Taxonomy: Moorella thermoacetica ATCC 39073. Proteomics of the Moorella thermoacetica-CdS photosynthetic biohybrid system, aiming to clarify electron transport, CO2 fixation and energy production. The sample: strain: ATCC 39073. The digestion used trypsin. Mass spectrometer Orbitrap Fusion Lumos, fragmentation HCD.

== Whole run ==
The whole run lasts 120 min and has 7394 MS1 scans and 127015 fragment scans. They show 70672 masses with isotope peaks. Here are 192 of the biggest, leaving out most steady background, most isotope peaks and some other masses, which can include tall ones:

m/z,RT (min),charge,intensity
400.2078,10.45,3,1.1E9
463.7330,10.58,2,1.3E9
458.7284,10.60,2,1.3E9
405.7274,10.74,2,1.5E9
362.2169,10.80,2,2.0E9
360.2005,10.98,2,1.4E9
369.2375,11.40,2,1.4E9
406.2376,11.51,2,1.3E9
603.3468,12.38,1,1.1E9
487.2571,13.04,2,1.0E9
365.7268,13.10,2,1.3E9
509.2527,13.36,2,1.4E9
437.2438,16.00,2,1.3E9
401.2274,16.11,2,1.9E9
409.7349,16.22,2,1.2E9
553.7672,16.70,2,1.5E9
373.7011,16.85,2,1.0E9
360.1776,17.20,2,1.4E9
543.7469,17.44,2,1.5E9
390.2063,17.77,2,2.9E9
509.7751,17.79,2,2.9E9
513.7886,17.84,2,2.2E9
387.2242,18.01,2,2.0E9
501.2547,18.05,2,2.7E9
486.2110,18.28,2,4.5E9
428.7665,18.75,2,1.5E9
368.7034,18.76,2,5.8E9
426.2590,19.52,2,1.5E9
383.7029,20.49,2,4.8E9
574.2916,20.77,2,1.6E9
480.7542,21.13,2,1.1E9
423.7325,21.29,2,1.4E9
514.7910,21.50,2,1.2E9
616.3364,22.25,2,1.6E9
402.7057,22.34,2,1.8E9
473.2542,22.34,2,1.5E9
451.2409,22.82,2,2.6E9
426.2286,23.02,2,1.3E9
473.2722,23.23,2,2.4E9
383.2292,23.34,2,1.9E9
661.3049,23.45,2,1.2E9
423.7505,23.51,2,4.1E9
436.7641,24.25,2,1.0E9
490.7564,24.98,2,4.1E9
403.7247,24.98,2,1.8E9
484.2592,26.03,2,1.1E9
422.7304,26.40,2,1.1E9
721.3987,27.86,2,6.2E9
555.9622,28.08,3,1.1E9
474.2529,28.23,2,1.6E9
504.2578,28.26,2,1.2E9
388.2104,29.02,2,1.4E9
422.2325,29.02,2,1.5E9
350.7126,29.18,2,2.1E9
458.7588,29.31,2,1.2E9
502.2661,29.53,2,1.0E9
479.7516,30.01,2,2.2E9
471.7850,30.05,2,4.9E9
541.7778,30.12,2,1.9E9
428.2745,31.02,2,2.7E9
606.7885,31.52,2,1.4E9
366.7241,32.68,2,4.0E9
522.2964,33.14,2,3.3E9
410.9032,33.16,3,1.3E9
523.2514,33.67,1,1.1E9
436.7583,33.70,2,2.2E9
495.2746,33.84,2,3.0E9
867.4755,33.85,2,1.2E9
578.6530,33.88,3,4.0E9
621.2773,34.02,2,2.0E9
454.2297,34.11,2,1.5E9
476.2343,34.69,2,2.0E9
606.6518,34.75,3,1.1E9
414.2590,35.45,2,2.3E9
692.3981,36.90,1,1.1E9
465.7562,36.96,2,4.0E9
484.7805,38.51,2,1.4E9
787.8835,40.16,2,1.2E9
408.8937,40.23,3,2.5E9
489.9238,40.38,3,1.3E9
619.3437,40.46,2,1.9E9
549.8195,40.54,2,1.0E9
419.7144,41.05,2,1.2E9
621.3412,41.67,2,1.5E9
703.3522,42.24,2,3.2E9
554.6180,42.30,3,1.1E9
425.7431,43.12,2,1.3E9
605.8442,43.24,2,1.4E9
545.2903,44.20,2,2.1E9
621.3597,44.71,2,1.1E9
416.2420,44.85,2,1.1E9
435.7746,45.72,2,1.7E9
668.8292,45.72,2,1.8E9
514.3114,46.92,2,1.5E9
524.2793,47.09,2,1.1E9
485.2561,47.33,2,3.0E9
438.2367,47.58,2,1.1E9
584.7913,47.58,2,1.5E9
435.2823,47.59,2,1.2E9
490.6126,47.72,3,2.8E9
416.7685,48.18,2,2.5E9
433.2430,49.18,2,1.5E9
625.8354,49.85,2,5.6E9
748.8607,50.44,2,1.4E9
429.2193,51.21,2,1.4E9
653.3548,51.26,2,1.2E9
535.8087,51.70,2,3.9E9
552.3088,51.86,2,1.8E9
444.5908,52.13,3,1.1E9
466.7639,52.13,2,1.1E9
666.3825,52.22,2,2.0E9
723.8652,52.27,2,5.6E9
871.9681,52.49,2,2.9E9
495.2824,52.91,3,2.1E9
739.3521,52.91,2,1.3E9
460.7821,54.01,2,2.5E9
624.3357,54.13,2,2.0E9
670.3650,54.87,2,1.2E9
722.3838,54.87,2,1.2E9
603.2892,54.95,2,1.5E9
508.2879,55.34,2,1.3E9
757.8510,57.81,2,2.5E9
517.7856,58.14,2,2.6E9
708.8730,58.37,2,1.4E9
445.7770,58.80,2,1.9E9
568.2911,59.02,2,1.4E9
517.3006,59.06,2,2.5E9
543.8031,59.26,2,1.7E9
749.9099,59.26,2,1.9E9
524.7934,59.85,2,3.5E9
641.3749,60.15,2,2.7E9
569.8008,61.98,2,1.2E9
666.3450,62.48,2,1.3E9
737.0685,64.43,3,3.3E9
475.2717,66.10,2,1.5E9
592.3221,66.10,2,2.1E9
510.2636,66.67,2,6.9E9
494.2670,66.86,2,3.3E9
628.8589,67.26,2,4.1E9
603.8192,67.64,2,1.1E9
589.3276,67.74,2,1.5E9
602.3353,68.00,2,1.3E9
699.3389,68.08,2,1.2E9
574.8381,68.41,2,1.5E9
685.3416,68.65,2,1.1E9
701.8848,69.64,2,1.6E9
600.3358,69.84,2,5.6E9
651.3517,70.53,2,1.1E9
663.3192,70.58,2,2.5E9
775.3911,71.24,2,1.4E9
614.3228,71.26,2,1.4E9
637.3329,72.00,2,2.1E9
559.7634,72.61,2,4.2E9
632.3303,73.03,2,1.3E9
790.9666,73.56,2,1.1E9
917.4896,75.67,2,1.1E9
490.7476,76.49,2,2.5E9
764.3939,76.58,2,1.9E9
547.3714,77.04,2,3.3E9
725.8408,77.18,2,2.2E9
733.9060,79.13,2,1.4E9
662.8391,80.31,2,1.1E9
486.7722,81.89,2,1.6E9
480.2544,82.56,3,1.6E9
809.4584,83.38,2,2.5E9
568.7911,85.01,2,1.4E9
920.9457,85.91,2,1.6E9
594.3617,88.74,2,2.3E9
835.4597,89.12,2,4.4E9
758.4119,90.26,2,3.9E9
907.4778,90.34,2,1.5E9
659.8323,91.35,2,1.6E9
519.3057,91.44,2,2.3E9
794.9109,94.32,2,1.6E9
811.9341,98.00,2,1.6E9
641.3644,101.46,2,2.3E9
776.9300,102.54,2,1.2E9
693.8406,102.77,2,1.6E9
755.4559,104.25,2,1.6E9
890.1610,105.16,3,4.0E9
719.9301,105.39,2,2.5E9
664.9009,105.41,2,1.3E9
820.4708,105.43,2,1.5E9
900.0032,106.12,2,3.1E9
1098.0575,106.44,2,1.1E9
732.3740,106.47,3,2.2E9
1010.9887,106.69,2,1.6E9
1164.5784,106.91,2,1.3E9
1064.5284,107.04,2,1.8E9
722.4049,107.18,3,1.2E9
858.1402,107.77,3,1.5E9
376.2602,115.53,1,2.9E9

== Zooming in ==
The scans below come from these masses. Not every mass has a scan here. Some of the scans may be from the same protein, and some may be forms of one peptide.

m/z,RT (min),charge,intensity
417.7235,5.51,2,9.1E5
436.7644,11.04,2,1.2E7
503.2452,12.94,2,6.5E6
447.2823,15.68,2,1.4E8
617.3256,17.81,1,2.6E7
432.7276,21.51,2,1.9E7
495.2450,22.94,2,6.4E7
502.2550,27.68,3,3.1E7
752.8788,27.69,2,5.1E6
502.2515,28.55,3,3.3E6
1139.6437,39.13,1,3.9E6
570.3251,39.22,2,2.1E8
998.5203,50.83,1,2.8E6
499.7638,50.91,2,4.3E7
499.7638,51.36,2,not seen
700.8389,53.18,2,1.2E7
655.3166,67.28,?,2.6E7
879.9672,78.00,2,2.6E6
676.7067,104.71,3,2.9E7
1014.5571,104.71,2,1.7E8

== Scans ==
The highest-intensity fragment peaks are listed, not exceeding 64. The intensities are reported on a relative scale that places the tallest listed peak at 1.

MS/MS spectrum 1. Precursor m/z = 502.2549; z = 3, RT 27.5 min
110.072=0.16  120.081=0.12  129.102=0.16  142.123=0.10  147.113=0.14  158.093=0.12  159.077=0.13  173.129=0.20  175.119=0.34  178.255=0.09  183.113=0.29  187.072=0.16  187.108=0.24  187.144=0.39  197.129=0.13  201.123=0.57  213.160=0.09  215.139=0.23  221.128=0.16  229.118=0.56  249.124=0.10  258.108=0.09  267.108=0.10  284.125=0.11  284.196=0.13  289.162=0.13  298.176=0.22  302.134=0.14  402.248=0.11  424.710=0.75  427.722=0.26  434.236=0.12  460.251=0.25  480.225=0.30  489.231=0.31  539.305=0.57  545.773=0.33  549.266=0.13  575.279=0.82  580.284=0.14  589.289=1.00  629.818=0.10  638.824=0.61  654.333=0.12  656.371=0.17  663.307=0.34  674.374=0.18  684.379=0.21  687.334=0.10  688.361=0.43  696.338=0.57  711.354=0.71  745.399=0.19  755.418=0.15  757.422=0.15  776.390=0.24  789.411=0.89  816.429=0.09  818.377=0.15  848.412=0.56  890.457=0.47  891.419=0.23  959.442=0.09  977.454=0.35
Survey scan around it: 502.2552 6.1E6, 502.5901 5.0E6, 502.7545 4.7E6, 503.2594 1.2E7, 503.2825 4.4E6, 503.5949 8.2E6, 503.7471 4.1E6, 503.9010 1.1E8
Fragment ions: 175.119 is y1 +R, 289.162 is y2 +N, 402.248 is y3 +I, 539.305 is y4 +H, 654.333 is y5 +D, 711.354 is y6 +G, 848.412 is y7 +H, 424.710 is y7^2, 977.454 is y8 +E, 489.231 is y8^2, 545.773 is y9^2 +I, 589.289 is y10^2 +S, 638.824 is y11^2 +V, 696.338 is y12^2 +D, 229.118 is b2 +LD, 158.093 is y1-17, 959.442 is y8-18, 480.225 is y8-18^2, 580.284 is y10-18^2, 629.818 is y11-18^2, 687.334 is y12-18^2, 776.390 is b7-18, 201.123 is a2, 187.108 is internal VS, 267.108 is internal EH, 284.125 is internal DVS-18, 302.134 is internal DVS, 110.072 is Imm-H
Putative peptide: LDVSIEHGDHINR
Confidence in the match: 99%
From: Ribosome-binding factor A (rbfA, Q2RJM4)

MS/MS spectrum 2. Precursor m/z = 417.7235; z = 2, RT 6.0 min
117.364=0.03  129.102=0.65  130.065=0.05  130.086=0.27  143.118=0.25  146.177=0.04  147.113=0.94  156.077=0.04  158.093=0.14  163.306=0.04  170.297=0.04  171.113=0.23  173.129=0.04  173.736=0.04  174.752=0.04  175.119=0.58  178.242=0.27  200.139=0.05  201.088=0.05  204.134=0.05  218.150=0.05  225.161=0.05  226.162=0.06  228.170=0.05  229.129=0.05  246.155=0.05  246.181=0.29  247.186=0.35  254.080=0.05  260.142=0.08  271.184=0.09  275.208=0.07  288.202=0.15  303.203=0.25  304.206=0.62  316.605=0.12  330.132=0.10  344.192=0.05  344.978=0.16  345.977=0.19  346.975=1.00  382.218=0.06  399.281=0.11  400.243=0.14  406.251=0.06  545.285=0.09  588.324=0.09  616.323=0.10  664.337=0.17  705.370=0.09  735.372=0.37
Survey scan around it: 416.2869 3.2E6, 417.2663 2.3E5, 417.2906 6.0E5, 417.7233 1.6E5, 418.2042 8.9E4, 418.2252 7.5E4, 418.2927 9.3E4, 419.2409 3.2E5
Fragment ions: 147.113 is y1 +K, 275.208 is y2 +K, 406.251 is y3 +M, 664.337 is y5 +EE, 735.372 is y6 +A, 171.113 is b2 +VA, 129.102 is y1-18, 130.086 is y1-17, 143.118 is a2, 330.132 is internal AEE
Putative peptide: VAEEMKK
Confidence in the match: 95%
From: Ribosome-binding factor A (rbfA, Q2RJM4)

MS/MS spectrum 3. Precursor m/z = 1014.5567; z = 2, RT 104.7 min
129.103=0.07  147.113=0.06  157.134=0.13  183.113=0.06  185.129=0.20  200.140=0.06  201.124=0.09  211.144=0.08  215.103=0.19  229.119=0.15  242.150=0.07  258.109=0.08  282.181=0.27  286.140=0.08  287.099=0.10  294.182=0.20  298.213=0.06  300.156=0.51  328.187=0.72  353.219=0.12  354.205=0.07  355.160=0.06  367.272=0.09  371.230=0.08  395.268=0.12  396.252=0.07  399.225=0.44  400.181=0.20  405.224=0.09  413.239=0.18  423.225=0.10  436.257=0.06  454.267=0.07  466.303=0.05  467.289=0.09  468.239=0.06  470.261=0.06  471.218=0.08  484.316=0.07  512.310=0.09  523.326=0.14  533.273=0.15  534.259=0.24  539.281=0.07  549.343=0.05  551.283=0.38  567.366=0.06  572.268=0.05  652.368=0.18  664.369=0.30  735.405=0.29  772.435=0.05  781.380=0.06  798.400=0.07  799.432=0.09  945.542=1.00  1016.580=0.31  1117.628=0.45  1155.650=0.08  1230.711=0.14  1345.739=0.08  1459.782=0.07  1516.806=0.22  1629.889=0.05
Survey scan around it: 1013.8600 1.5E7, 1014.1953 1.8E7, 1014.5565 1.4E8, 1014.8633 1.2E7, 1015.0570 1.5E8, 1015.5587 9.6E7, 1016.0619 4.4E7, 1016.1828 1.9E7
Fragment ions: 147.113 is y1 +K, 294.182 is y2 +F, 423.225 is y3 +E, 551.283 is y4 +Q, 664.369 is y5 +I, 735.405 is y6 +A, 945.542 is y8 +PL, 1016.580 is y9 +A, 1117.628 is y10 +T, 1230.711 is y11 +I, 1345.739 is y12 +D, 1459.782 is y13 +N, 1516.806 is y14 +G, 1629.889 is y15 +L, 215.103 is b2 +VD, 328.187 is b3 +L, 399.225 is b4 +A, 512.310 is b5 +L, 798.400 is b8 +GND, 129.103 is y1-18, 533.273 is y4-18, 534.259 is y4-17, 781.380 is b8-17, 371.230 is a4, 484.316 is a5, 157.134 is internal LA-28, 185.129 is internal LA, 201.124 is internal DL-28, 211.144 is internal PL, 229.119 is internal DL, 242.150 is internal IQ, 258.109 is internal QE, 282.181 is internal APL, 287.099 is internal GND, 298.213 is internal LAL, 300.156 is internal DLA, 353.219 is internal APLA, 395.268 is internal PLAI, 400.181 is internal LGND, 413.239 is internal DLAL, 523.326 is internal PLAIQ, 652.368 is internal PLAIQE
Putative peptide: VDLALGNDITAPLAIQEFK
Confidence in the match: 99%
From: 3-isopropylmalate dehydratase large subunit (leuC, Q2RG98)

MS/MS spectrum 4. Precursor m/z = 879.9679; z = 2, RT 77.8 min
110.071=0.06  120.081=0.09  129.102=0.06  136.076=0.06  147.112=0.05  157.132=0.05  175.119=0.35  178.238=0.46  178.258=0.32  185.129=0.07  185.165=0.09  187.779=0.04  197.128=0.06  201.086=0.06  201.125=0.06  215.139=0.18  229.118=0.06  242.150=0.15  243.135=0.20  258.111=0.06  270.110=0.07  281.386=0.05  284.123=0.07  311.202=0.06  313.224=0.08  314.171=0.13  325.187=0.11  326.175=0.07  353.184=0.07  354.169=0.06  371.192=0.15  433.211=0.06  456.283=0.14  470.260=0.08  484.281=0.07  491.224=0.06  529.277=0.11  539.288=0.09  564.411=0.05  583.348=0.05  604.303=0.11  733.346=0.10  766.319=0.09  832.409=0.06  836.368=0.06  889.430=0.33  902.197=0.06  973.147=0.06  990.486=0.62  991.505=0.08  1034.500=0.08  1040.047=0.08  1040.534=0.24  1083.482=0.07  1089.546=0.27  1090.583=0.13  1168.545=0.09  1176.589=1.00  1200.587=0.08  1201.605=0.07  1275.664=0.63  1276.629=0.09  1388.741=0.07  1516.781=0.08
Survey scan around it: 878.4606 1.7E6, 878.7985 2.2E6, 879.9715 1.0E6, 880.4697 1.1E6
Fragment ions: 175.119 is y1 +R, 491.224 is y4 +SND, 604.303 is y5 +L, 733.346 is y6 +E, 832.409 is y7 +V, 889.430 is y8 +G, 990.486 is y9 +T, 1089.546 is y10 +V, 1176.589 is y11 +S, 1275.664 is y12 +V, 1388.741 is y13 +L, 1516.781 is y15 +AG, 243.135 is b2 +LE, 314.171 is b3 +A, 371.192 is b4 +G, 484.281 is b5 +L, 583.348 is b6 +V, 353.184 is b4-18, 215.139 is a2, 456.283 is a5, 201.086 is internal EA, 201.125 is internal VT, 229.118 is internal VE, 242.150 is internal AGL, 258.111 is internal EAG
Putative peptide: LEAGLVSVTGVELSNDR
Confidence in the match: 99%
From: Ribosome-binding factor A (rbfA, Q2RJM4)

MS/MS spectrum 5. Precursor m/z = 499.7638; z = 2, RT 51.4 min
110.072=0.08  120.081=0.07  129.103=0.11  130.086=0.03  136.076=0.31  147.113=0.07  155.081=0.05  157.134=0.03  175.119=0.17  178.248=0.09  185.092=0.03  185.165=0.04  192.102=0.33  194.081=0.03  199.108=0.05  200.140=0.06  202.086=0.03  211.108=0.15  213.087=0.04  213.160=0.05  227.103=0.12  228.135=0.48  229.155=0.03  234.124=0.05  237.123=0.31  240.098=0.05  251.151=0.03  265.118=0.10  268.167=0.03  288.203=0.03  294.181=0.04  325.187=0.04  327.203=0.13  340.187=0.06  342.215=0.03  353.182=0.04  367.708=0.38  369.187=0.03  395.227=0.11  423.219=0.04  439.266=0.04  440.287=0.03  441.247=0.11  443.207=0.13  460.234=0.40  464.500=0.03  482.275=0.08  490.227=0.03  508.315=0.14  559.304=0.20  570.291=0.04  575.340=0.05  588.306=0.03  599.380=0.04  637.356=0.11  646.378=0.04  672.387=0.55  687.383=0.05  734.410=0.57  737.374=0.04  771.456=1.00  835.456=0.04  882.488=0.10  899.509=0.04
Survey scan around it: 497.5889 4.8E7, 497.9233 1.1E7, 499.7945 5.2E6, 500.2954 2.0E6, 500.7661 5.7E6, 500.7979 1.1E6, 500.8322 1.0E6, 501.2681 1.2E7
Fragment ions: 147.113 is y1 +K, 294.181 is y2 +F, 395.227 is y3 +T, 508.315 is y4 +I, 637.356 is y5 +E, 734.410 is y6 +P, 367.708 is y6^2, 835.456 is y7 +T, 265.118 is b2 +YT, 129.103 is y1-18, 130.086 is y1-17, 237.123 is a2, 340.187 is internal PEI, 588.306 is internal PEITF, 120.081 is Imm-F, 136.076 is Imm-Y
Putative peptide: YTPEITFK
Confidence in the match: 99%
From: Ribosome-binding factor A (rbfA, Q2RJM4)
Apparently also in the isolation window: VQVLVPGMR [z=2] - 175.119 is y1, 228.135 is b2, 327.203 is b3, 440.287 is b4, 460.234 is y4, 559.304 is y5, 672.387 is y6, 771.456 is y7, 899.509 is y8

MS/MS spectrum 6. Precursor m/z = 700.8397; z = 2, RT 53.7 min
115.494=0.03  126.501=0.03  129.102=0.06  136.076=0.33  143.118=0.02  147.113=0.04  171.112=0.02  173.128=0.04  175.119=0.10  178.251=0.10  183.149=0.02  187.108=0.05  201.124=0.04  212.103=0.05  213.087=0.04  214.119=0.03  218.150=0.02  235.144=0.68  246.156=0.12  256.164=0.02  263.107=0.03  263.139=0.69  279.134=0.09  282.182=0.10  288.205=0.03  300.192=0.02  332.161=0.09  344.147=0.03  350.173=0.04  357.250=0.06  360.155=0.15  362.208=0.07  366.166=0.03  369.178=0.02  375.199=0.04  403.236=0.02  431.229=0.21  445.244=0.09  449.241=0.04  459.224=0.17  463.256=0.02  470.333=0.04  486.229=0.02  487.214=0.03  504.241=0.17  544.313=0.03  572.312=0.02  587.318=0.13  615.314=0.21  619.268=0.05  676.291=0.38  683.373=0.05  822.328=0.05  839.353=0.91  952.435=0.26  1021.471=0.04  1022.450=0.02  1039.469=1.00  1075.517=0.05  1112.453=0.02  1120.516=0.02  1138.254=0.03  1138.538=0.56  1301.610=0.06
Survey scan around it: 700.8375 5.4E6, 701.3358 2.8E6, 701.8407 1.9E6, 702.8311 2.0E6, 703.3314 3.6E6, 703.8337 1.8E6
Fragment ions: 175.119 is y1 +R, 246.156 is y2 +A, 375.199 is y3 +E, 504.241 is y4 +E, 619.268 is y5 +D, 676.291 is y6 +G, 839.353 is y7 +Y, 952.435 is y8 +I, 1039.469 is y9 +S, 1138.538 is y10 +V, 1301.610 is y11 +Y, 263.139 is b2 +VY, 362.208 is b3 +V, 449.241 is b4 +S, 486.229 is y4-18, 487.214 is y4-17, 822.328 is y7-17, 1022.450 is y9-17, 431.229 is b4-18, 544.313 is b5-18, 235.144 is a2, 173.128 is internal SI-28, 187.108 is internal VS, 201.124 is internal SI, 282.182 is internal VSI-18, 300.192 is internal VSI, 332.161 is internal YVS-18, 350.173 is internal YVS, 463.256 is internal YVSI, 136.076 is Imm-Y
Putative peptide: VYVSIYGDEEAR
Confidence in the match: 99%
From: Ribosome-binding factor A (rbfA, Q2RJM4)

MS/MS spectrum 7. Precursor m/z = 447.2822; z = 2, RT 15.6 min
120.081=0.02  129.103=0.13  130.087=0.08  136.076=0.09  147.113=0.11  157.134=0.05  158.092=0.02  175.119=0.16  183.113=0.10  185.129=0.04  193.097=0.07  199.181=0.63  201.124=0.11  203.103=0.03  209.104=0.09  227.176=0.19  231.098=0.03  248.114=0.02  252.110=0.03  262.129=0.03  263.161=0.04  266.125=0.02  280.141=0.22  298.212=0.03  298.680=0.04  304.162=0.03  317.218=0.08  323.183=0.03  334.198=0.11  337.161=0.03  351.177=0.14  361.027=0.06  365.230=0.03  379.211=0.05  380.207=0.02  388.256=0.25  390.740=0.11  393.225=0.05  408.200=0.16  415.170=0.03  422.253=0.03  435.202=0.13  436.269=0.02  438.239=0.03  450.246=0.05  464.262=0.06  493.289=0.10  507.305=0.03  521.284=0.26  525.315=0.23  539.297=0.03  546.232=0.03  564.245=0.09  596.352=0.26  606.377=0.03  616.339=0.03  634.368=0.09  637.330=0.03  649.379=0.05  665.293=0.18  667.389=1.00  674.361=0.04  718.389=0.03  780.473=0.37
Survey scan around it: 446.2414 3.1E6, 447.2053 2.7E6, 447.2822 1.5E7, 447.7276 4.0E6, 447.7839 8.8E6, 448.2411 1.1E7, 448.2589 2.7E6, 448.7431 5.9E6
Fragment ions: 147.113 is y1 +K, 317.218 is y3 +GL, 388.256 is y4 +A, 525.315 is y5 +H, 263.161 is y5^2, 596.352 is y6 +A, 298.680 is y6^2, 667.389 is y7 +A, 334.198 is y7^2, 780.473 is y8 +L, 390.740 is y8^2, 227.176 is b2 +IL, 298.212 is b3 +A, 634.368 is b7, 129.103 is y1-18, 130.087 is y1-17, 199.181 is a2, 606.377 is a7, 157.134 is internal LA-28, 185.129 is internal LA, 209.104 is internal AH, 266.125 is internal HAG, 280.141 is internal AAH, 337.161 is internal AHAG, 351.177 is internal AAHA, 379.211 is internal HAGL, 393.225 is internal LAAH
Putative peptide: ILAAHAGLK
Confidence in the match: 99%
From: 3-isopropylmalate dehydratase large subunit (leuC, Q2RG98)

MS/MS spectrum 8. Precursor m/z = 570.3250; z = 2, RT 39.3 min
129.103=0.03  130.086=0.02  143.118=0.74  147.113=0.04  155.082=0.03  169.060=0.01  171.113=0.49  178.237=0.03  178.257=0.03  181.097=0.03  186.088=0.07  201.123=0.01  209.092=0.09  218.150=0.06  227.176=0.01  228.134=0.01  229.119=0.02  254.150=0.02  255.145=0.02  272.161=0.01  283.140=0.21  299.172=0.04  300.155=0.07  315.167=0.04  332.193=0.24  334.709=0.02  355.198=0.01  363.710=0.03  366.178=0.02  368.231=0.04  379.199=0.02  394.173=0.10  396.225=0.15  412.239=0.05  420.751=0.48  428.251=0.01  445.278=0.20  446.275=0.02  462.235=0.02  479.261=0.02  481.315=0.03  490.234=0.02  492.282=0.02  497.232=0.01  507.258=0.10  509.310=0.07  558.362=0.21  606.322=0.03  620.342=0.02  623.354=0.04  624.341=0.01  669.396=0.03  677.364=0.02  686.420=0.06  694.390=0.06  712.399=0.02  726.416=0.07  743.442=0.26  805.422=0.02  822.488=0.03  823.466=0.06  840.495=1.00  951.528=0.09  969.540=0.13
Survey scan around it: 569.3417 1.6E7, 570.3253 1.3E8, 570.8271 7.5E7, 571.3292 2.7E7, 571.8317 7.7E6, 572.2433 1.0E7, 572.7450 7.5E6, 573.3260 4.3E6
Fragment ions: 147.113 is y1 +K, 218.150 is y2 +A, 332.193 is y3 +N, 445.278 is y4 +I, 558.362 is y5 +L, 686.420 is y6 +Q, 743.442 is y7 +G, 840.495 is y8 +P, 420.751 is y8^2, 969.540 is y9 +E, 171.113 is b2 +AV, 300.155 is b3 +E, 129.103 is y1-18, 130.086 is y1-17, 201.123 is y2-17, 315.167 is y3-17, 428.251 is y4-17, 669.396 is y6-17, 726.416 is y7-17, 363.710 is y7-17^2, 823.466 is y8-17, 412.239 is y8-17^2, 951.528 is y9-18, 379.199 is b4-18, 677.364 is b7-18, 143.118 is a2, 272.161 is a3, 155.082 is internal PG, 186.088 is internal GQ, 227.176 is internal LI, 228.134 is internal IN, 229.119 is internal VE, 283.140 is internal PGQ, 299.172 is internal GQL, 396.225 is internal PGQL, 509.310 is internal PGQLI, 623.354 is internal PGQLIN
Putative peptide: AVEPGQLINAK
Confidence in the match: 99%
From: 3-isopropylmalate dehydratase large subunit (leuC, Q2RG98)

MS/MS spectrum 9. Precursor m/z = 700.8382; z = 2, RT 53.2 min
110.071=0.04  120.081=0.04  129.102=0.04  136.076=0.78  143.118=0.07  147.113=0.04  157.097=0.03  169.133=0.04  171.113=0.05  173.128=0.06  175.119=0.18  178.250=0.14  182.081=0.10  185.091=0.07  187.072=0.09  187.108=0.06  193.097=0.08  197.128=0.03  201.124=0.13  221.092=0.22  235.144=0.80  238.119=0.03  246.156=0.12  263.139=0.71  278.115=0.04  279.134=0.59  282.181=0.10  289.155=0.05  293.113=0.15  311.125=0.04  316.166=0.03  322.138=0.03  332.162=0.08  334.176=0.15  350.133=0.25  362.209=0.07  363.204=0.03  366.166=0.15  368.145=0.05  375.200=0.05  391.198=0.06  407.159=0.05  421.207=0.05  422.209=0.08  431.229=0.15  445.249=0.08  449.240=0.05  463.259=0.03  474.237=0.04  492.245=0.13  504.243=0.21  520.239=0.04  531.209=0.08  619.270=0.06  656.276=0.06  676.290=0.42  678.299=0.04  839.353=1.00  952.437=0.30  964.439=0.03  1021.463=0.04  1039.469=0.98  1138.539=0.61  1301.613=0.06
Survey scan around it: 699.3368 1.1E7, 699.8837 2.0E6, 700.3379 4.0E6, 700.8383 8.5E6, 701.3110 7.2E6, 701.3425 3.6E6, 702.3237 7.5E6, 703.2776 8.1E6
Same precursor as scan 6. Shared peaks include that scan's y4, y5, y6, y7, y8, y9, y10 and y11.
Fragment ions: 175.119 is y1 +R, 246.156 is y2 +A, 375.200 is y3 +E, 504.243 is y4 +E, 619.270 is y5 +D, 676.290 is y6 +G, 839.353 is y7 +Y, 952.437 is y8 +I, 1039.469 is y9 +S, 520.239 is y9^2, 1138.539 is y10 +V, 1301.613 is y11 +Y, 263.139 is b2 +VY, 362.209 is b3 +V, 449.240 is b4 +S, 1021.463 is y9-18, 431.229 is b4-18, 235.144 is a2, 173.128 is internal SI-28, 187.108 is internal VS, 193.097 is internal YG-28, 201.124 is internal SI, 221.092 is internal YG, 334.176 is internal IYG, 421.207 is internal SIYG, 463.259 is internal YVSI, 136.076 is Imm-Y
Putative peptide: VYVSIYGDEEAR
Confidence in the match: 99%
From: Ribosome-binding factor A (rbfA, Q2RJM4)

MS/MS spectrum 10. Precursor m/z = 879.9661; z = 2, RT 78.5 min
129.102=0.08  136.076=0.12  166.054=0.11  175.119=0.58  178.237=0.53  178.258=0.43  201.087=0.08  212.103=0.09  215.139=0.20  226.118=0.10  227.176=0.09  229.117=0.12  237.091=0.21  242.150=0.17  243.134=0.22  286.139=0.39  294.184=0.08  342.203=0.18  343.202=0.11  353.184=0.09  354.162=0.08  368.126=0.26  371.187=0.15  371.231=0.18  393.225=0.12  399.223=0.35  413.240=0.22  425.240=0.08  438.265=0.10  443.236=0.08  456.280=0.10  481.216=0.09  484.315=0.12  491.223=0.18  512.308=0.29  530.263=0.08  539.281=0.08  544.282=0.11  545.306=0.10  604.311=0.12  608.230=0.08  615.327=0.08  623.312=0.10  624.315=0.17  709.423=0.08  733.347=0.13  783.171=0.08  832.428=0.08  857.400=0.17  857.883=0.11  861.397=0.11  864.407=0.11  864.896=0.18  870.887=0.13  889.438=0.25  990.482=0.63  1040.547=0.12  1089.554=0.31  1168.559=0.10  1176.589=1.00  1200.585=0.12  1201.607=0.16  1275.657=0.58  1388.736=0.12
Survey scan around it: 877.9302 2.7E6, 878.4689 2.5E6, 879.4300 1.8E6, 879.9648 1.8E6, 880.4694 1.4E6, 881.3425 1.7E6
Same precursor as scan 4. The peaks in common include scan 4's y5, y6, y8, y9, y10, y11, y12 and y13.
Fragment ions: 175.119 is y1 +R, 491.223 is y4 +SND, 604.311 is y5 +L, 733.347 is y6 +E, 889.438 is y8 +GV, 990.482 is y9 +T, 1089.554 is y10 +V, 1176.589 is y11 +S, 1275.657 is y12 +V, 1388.736 is y13 +L, 243.134 is b2 +LE, 371.187 is b4 +AG, 353.184 is b4-18, 215.139 is a2, 242.150 is internal AGL, 286.139 is internal GVE, 342.203 is internal VEL, 399.223 is internal GVEL
Putative peptide: LEAGLVSVTGVELSNDR
Confidence in the match: 99%
From: Ribosome-binding factor A (rbfA, Q2RJM4)

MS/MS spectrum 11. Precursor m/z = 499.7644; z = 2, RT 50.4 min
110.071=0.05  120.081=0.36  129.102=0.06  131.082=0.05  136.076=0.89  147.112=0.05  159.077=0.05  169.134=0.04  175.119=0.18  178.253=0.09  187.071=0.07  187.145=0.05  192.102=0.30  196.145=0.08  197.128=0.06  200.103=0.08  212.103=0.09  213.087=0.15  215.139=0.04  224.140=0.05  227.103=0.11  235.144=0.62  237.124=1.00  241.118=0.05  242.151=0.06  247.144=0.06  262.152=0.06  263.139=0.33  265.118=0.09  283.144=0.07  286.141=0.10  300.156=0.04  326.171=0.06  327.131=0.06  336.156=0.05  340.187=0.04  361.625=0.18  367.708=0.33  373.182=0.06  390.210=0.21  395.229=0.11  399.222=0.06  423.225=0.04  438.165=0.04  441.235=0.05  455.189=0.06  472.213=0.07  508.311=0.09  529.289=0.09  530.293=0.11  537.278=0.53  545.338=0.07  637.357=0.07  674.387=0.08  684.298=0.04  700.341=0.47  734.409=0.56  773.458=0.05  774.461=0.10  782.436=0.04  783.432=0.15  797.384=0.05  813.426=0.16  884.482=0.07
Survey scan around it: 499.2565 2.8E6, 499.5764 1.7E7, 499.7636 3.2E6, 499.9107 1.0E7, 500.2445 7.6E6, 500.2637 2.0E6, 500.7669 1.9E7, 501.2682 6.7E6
Same precursor as scan 5. The peaks in common include that scan's b2, y1, y3, y4, y5, y6 and y6^2.
Fragment ions: 147.112 is y1 +K, 395.229 is y3 +TF, 508.311 is y4 +I, 637.357 is y5 +E, 734.409 is y6 +P, 367.708 is y6^2, 265.118 is b2 +YT, 129.102 is y1-18, 237.124 is a2, 340.187 is internal PEI, 441.235 is internal TPEI, 120.081 is Imm-F, 136.076 is Imm-Y
Putative peptide: YTPEITFK
Confidence in the match: 99%
From: Ribosome-binding factor A (rbfA, Q2RJM4)

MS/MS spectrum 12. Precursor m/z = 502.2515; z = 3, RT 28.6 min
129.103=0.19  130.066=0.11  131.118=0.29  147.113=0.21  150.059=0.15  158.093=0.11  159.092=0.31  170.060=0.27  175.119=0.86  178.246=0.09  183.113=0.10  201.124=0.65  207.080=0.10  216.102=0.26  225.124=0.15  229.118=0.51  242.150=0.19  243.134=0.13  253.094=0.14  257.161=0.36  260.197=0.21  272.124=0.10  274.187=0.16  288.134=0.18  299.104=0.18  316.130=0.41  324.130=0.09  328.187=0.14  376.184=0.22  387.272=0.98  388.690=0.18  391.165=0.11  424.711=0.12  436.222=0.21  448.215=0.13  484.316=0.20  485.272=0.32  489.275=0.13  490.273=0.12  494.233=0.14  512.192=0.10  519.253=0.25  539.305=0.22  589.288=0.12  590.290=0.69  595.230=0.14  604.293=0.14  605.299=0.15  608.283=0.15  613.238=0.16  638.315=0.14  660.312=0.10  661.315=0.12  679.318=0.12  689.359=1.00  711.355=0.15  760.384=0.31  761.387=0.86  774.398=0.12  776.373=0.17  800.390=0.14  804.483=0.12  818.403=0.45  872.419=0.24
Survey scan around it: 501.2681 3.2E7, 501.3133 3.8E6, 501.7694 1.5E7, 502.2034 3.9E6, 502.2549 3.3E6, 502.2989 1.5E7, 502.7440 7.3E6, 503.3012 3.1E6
The same precursor as scan 1. The peaks in common include scan 1's b2, y1, y4, y6, y7^2 and y10^2.
Fragment ions: 175.119 is y1 +R, 539.305 is y4 +HIN, 711.355 is y6 +GD, 424.711 is y7^2 +H, 589.288 is y10^2 +SIE, 229.118 is b2 +LD, 328.187 is b3 +V, 158.093 is y1-17, 201.124 is a2
Putative peptide: LDVSIEHGDHINR
Confidence in the match: 90%
From: Ribosome-binding factor A (rbfA, Q2RJM4)

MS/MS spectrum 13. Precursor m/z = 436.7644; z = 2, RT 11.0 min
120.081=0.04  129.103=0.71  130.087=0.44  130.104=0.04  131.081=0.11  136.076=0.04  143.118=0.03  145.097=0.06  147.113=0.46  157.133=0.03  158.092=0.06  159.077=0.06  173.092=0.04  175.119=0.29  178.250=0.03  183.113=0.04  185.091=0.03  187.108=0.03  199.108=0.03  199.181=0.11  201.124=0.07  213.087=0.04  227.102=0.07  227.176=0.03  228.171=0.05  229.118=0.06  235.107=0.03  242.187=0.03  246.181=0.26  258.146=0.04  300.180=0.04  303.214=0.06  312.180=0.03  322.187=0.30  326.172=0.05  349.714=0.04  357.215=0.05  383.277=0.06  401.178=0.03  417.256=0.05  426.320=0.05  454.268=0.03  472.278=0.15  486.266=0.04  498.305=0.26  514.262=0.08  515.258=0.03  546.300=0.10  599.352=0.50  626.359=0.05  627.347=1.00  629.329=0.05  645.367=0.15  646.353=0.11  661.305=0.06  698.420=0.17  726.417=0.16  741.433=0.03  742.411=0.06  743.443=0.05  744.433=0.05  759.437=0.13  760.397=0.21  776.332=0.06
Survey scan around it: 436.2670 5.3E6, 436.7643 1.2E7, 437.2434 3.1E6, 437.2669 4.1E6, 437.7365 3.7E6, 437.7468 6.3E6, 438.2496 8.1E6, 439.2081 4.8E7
Fragment ions: 147.113 is y1 +K, 246.181 is y2 +V, 646.353 is y5 +RDE, 759.437 is y6 +I, 227.176 is b2 +II, 383.277 is b3 +R, 498.305 is b4 +D, 627.347 is b5 +E, 726.417 is b6 +V, 129.103 is y1-18, 130.087 is y1-17, 228.171 is y2-18, 357.215 is y3-18, 629.329 is y5-17, 741.433 is y6-18, 742.411 is y6-17, 199.181 is a2, 599.352 is a5, 698.420 is a6, 401.178 is internal RDE, 514.262 is internal IRDE
Putative peptide: IIRDEVK
Confidence in the match: 99%
From: Ribosome-binding factor A (rbfA, Q2RJM4)
Apparently also in the isolation window: IDVENKR [z=2] - 175.119 is y1, 229.118 is b2, 303.214 is y2, 417.256 is y3, 546.300 is y4, 645.367 is y5, 760.397 is y6

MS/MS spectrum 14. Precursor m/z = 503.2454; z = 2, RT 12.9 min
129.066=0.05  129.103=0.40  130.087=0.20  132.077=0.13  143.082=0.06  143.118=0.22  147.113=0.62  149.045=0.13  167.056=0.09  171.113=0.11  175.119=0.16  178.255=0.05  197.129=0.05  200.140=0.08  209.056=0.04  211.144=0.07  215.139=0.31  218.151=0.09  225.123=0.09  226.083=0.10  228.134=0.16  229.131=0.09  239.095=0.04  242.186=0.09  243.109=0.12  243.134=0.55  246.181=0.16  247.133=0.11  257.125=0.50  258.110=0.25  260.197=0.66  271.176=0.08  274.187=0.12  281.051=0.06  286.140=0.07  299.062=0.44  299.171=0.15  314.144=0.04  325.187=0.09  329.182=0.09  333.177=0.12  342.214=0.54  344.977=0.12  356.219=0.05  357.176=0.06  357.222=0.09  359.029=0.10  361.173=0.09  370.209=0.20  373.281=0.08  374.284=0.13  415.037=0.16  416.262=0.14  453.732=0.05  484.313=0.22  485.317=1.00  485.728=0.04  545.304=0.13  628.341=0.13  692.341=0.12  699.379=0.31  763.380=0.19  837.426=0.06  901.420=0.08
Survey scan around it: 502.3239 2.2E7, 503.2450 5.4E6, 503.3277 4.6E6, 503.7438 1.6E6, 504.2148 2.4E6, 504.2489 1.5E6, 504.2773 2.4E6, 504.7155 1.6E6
Fragment ions: 175.119 is y1 +R, 416.262 is y4 +GLA, 545.304 is y5 +E, 692.341 is y6 +M[Oxidation], 763.380 is y7 +A, 243.109 is b2 +NQ, 314.144 is b3 +A, 229.131 is y2-17, 342.214 is y3-17, 628.341 is y6-64, 699.379 is y7-64, 226.083 is b2-17
Putative peptide: NQAM[Oxidation]EGLAR
Confidence in the match: 90%
From: Ribosome-binding factor A (rbfA, Q2RJM4)

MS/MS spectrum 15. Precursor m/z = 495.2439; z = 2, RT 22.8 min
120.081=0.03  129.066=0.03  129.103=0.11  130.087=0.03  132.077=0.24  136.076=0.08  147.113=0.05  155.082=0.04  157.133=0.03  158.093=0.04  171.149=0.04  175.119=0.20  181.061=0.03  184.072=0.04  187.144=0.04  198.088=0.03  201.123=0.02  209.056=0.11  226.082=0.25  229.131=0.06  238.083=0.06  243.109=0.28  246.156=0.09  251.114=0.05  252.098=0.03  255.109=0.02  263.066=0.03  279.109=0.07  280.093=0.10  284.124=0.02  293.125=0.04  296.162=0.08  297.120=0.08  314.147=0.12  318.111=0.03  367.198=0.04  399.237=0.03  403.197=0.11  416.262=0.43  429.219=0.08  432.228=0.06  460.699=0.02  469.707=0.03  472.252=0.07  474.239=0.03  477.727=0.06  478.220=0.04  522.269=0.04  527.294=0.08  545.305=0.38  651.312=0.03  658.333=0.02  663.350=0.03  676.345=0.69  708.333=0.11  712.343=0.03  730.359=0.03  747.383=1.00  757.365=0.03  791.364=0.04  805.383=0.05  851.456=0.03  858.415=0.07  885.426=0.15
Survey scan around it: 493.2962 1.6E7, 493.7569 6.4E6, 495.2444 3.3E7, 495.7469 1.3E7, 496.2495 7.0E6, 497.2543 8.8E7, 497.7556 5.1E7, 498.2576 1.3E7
Against scan 14, this peptide measures about 16.00 Da lighter. The peaks in common include scan 14's b2, b3, y1, y4 and y5. Shifted by that mass: that scan's y6 to 676.345, y7 to 747.383.
Fragment ions: 175.119 is y1 +R, 246.156 is y2 +A, 416.262 is y4 +GL, 545.305 is y5 +E, 676.345 is y6 +M, 747.383 is y7 +A, 243.109 is b2 +NQ, 314.147 is b3 +A, 158.093 is y1-17, 229.131 is y2-17, 399.237 is y4-17, 527.294 is y5-18, 658.333 is y6-18, 730.359 is y7-17, 858.415 is y8-17, 429.219 is y8-18^2, 226.082 is b2-17, 297.120 is b3-17, 318.111 is internal MEG
Putative peptide: NQAMEGLAR
Confidence in the match: 99%
From: Ribosome-binding factor A (rbfA, Q2RJM4)

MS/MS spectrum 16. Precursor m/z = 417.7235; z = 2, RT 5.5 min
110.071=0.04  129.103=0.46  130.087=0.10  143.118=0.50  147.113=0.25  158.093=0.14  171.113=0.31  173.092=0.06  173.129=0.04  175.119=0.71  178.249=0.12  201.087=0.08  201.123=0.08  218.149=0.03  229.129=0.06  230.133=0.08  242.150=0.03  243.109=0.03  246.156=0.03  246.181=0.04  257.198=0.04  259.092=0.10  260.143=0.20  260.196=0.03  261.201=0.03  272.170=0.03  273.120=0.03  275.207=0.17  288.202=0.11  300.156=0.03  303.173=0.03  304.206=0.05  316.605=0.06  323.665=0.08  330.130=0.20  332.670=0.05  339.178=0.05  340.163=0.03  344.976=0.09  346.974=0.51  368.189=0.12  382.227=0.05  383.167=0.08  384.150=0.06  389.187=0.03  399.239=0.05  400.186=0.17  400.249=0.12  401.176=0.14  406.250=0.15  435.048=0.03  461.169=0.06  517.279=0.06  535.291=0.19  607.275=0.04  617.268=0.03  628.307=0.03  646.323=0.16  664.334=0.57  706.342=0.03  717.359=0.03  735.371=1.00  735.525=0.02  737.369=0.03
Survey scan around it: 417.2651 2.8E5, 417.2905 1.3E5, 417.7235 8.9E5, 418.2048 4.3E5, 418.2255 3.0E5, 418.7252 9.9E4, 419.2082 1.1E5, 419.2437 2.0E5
The same precursor as scan 2 and at about the same time. Recurring here: that scan's b2, y1, y2, y3, y5 and y6.
Fragment ions: 147.113 is y1 +K, 275.207 is y2 +K, 406.250 is y3 +M, 535.291 is y4 +E, 664.334 is y5 +E, 332.670 is y5^2, 735.371 is y6 +A, 368.189 is y6^2, 171.113 is b2 +VA, 300.156 is b3 +E, 129.103 is y1-18, 130.087 is y1-17, 257.198 is y2-18, 517.279 is y4-18, 646.323 is y5-18, 323.665 is y5-18^2, 717.359 is y6-18, 143.118 is a2, 173.092 is internal AE-28, 201.087 is internal AE, 259.092 is internal EE, 260.143 is internal MK, 330.130 is internal AEE, 389.187 is internal EMK, 461.169 is internal AEEM
Putative peptide: VAEEMKK
Confidence in the match: 99%
From: Ribosome-binding factor A (rbfA, Q2RJM4)

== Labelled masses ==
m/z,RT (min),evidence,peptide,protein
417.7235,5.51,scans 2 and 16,VAEEMKK,rbfA
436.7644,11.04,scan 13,IIRDEVK,rbfA
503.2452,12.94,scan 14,NQAM[Oxidation]EGLAR,rbfA
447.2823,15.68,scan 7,ILAAHAGLK,leuC
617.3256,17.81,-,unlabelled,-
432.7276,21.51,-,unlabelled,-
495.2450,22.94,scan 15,NQAMEGLAR,rbfA
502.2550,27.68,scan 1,LDVSIEHGDHINR,rbfA
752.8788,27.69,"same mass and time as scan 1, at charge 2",LDVSIEHGDHINR,rbfA
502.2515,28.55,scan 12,LDVSIEHGDHINR,rbfA
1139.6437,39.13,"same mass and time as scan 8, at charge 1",AVEPGQLINAK,leuC
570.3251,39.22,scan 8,AVEPGQLINAK,leuC
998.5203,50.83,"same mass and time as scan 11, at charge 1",YTPEITFK,rbfA
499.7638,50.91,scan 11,YTPEITFK,rbfA
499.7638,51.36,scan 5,YTPEITFK,rbfA
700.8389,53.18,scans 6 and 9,VYVSIYGDEEAR,rbfA
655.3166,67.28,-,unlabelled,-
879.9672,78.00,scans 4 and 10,LEAGLVSVTGVELSNDR,rbfA
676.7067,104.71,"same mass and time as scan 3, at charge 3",VDLALGNDITAPLAIQEFK,leuC
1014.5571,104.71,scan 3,VDLALGNDITAPLAIQEFK,leuC

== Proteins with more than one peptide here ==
- Scans 1, 2, 4, 5, 6, 9, 10, 11, 12, 13, 14, 15 and 16: 7 peptides of Ribosome-binding factor A (rbfA, Q2RJM4). These scans cover residues 10-16, 21-27, 31-47, 52-72 and 89-109 of its 122 residues.
- Scans 3, 7 and 8: 3 peptides of 3-isopropylmalate dehydratase large subunit (leuC, Q2RG98). These scans cover residues 9-47 of its 421 residues.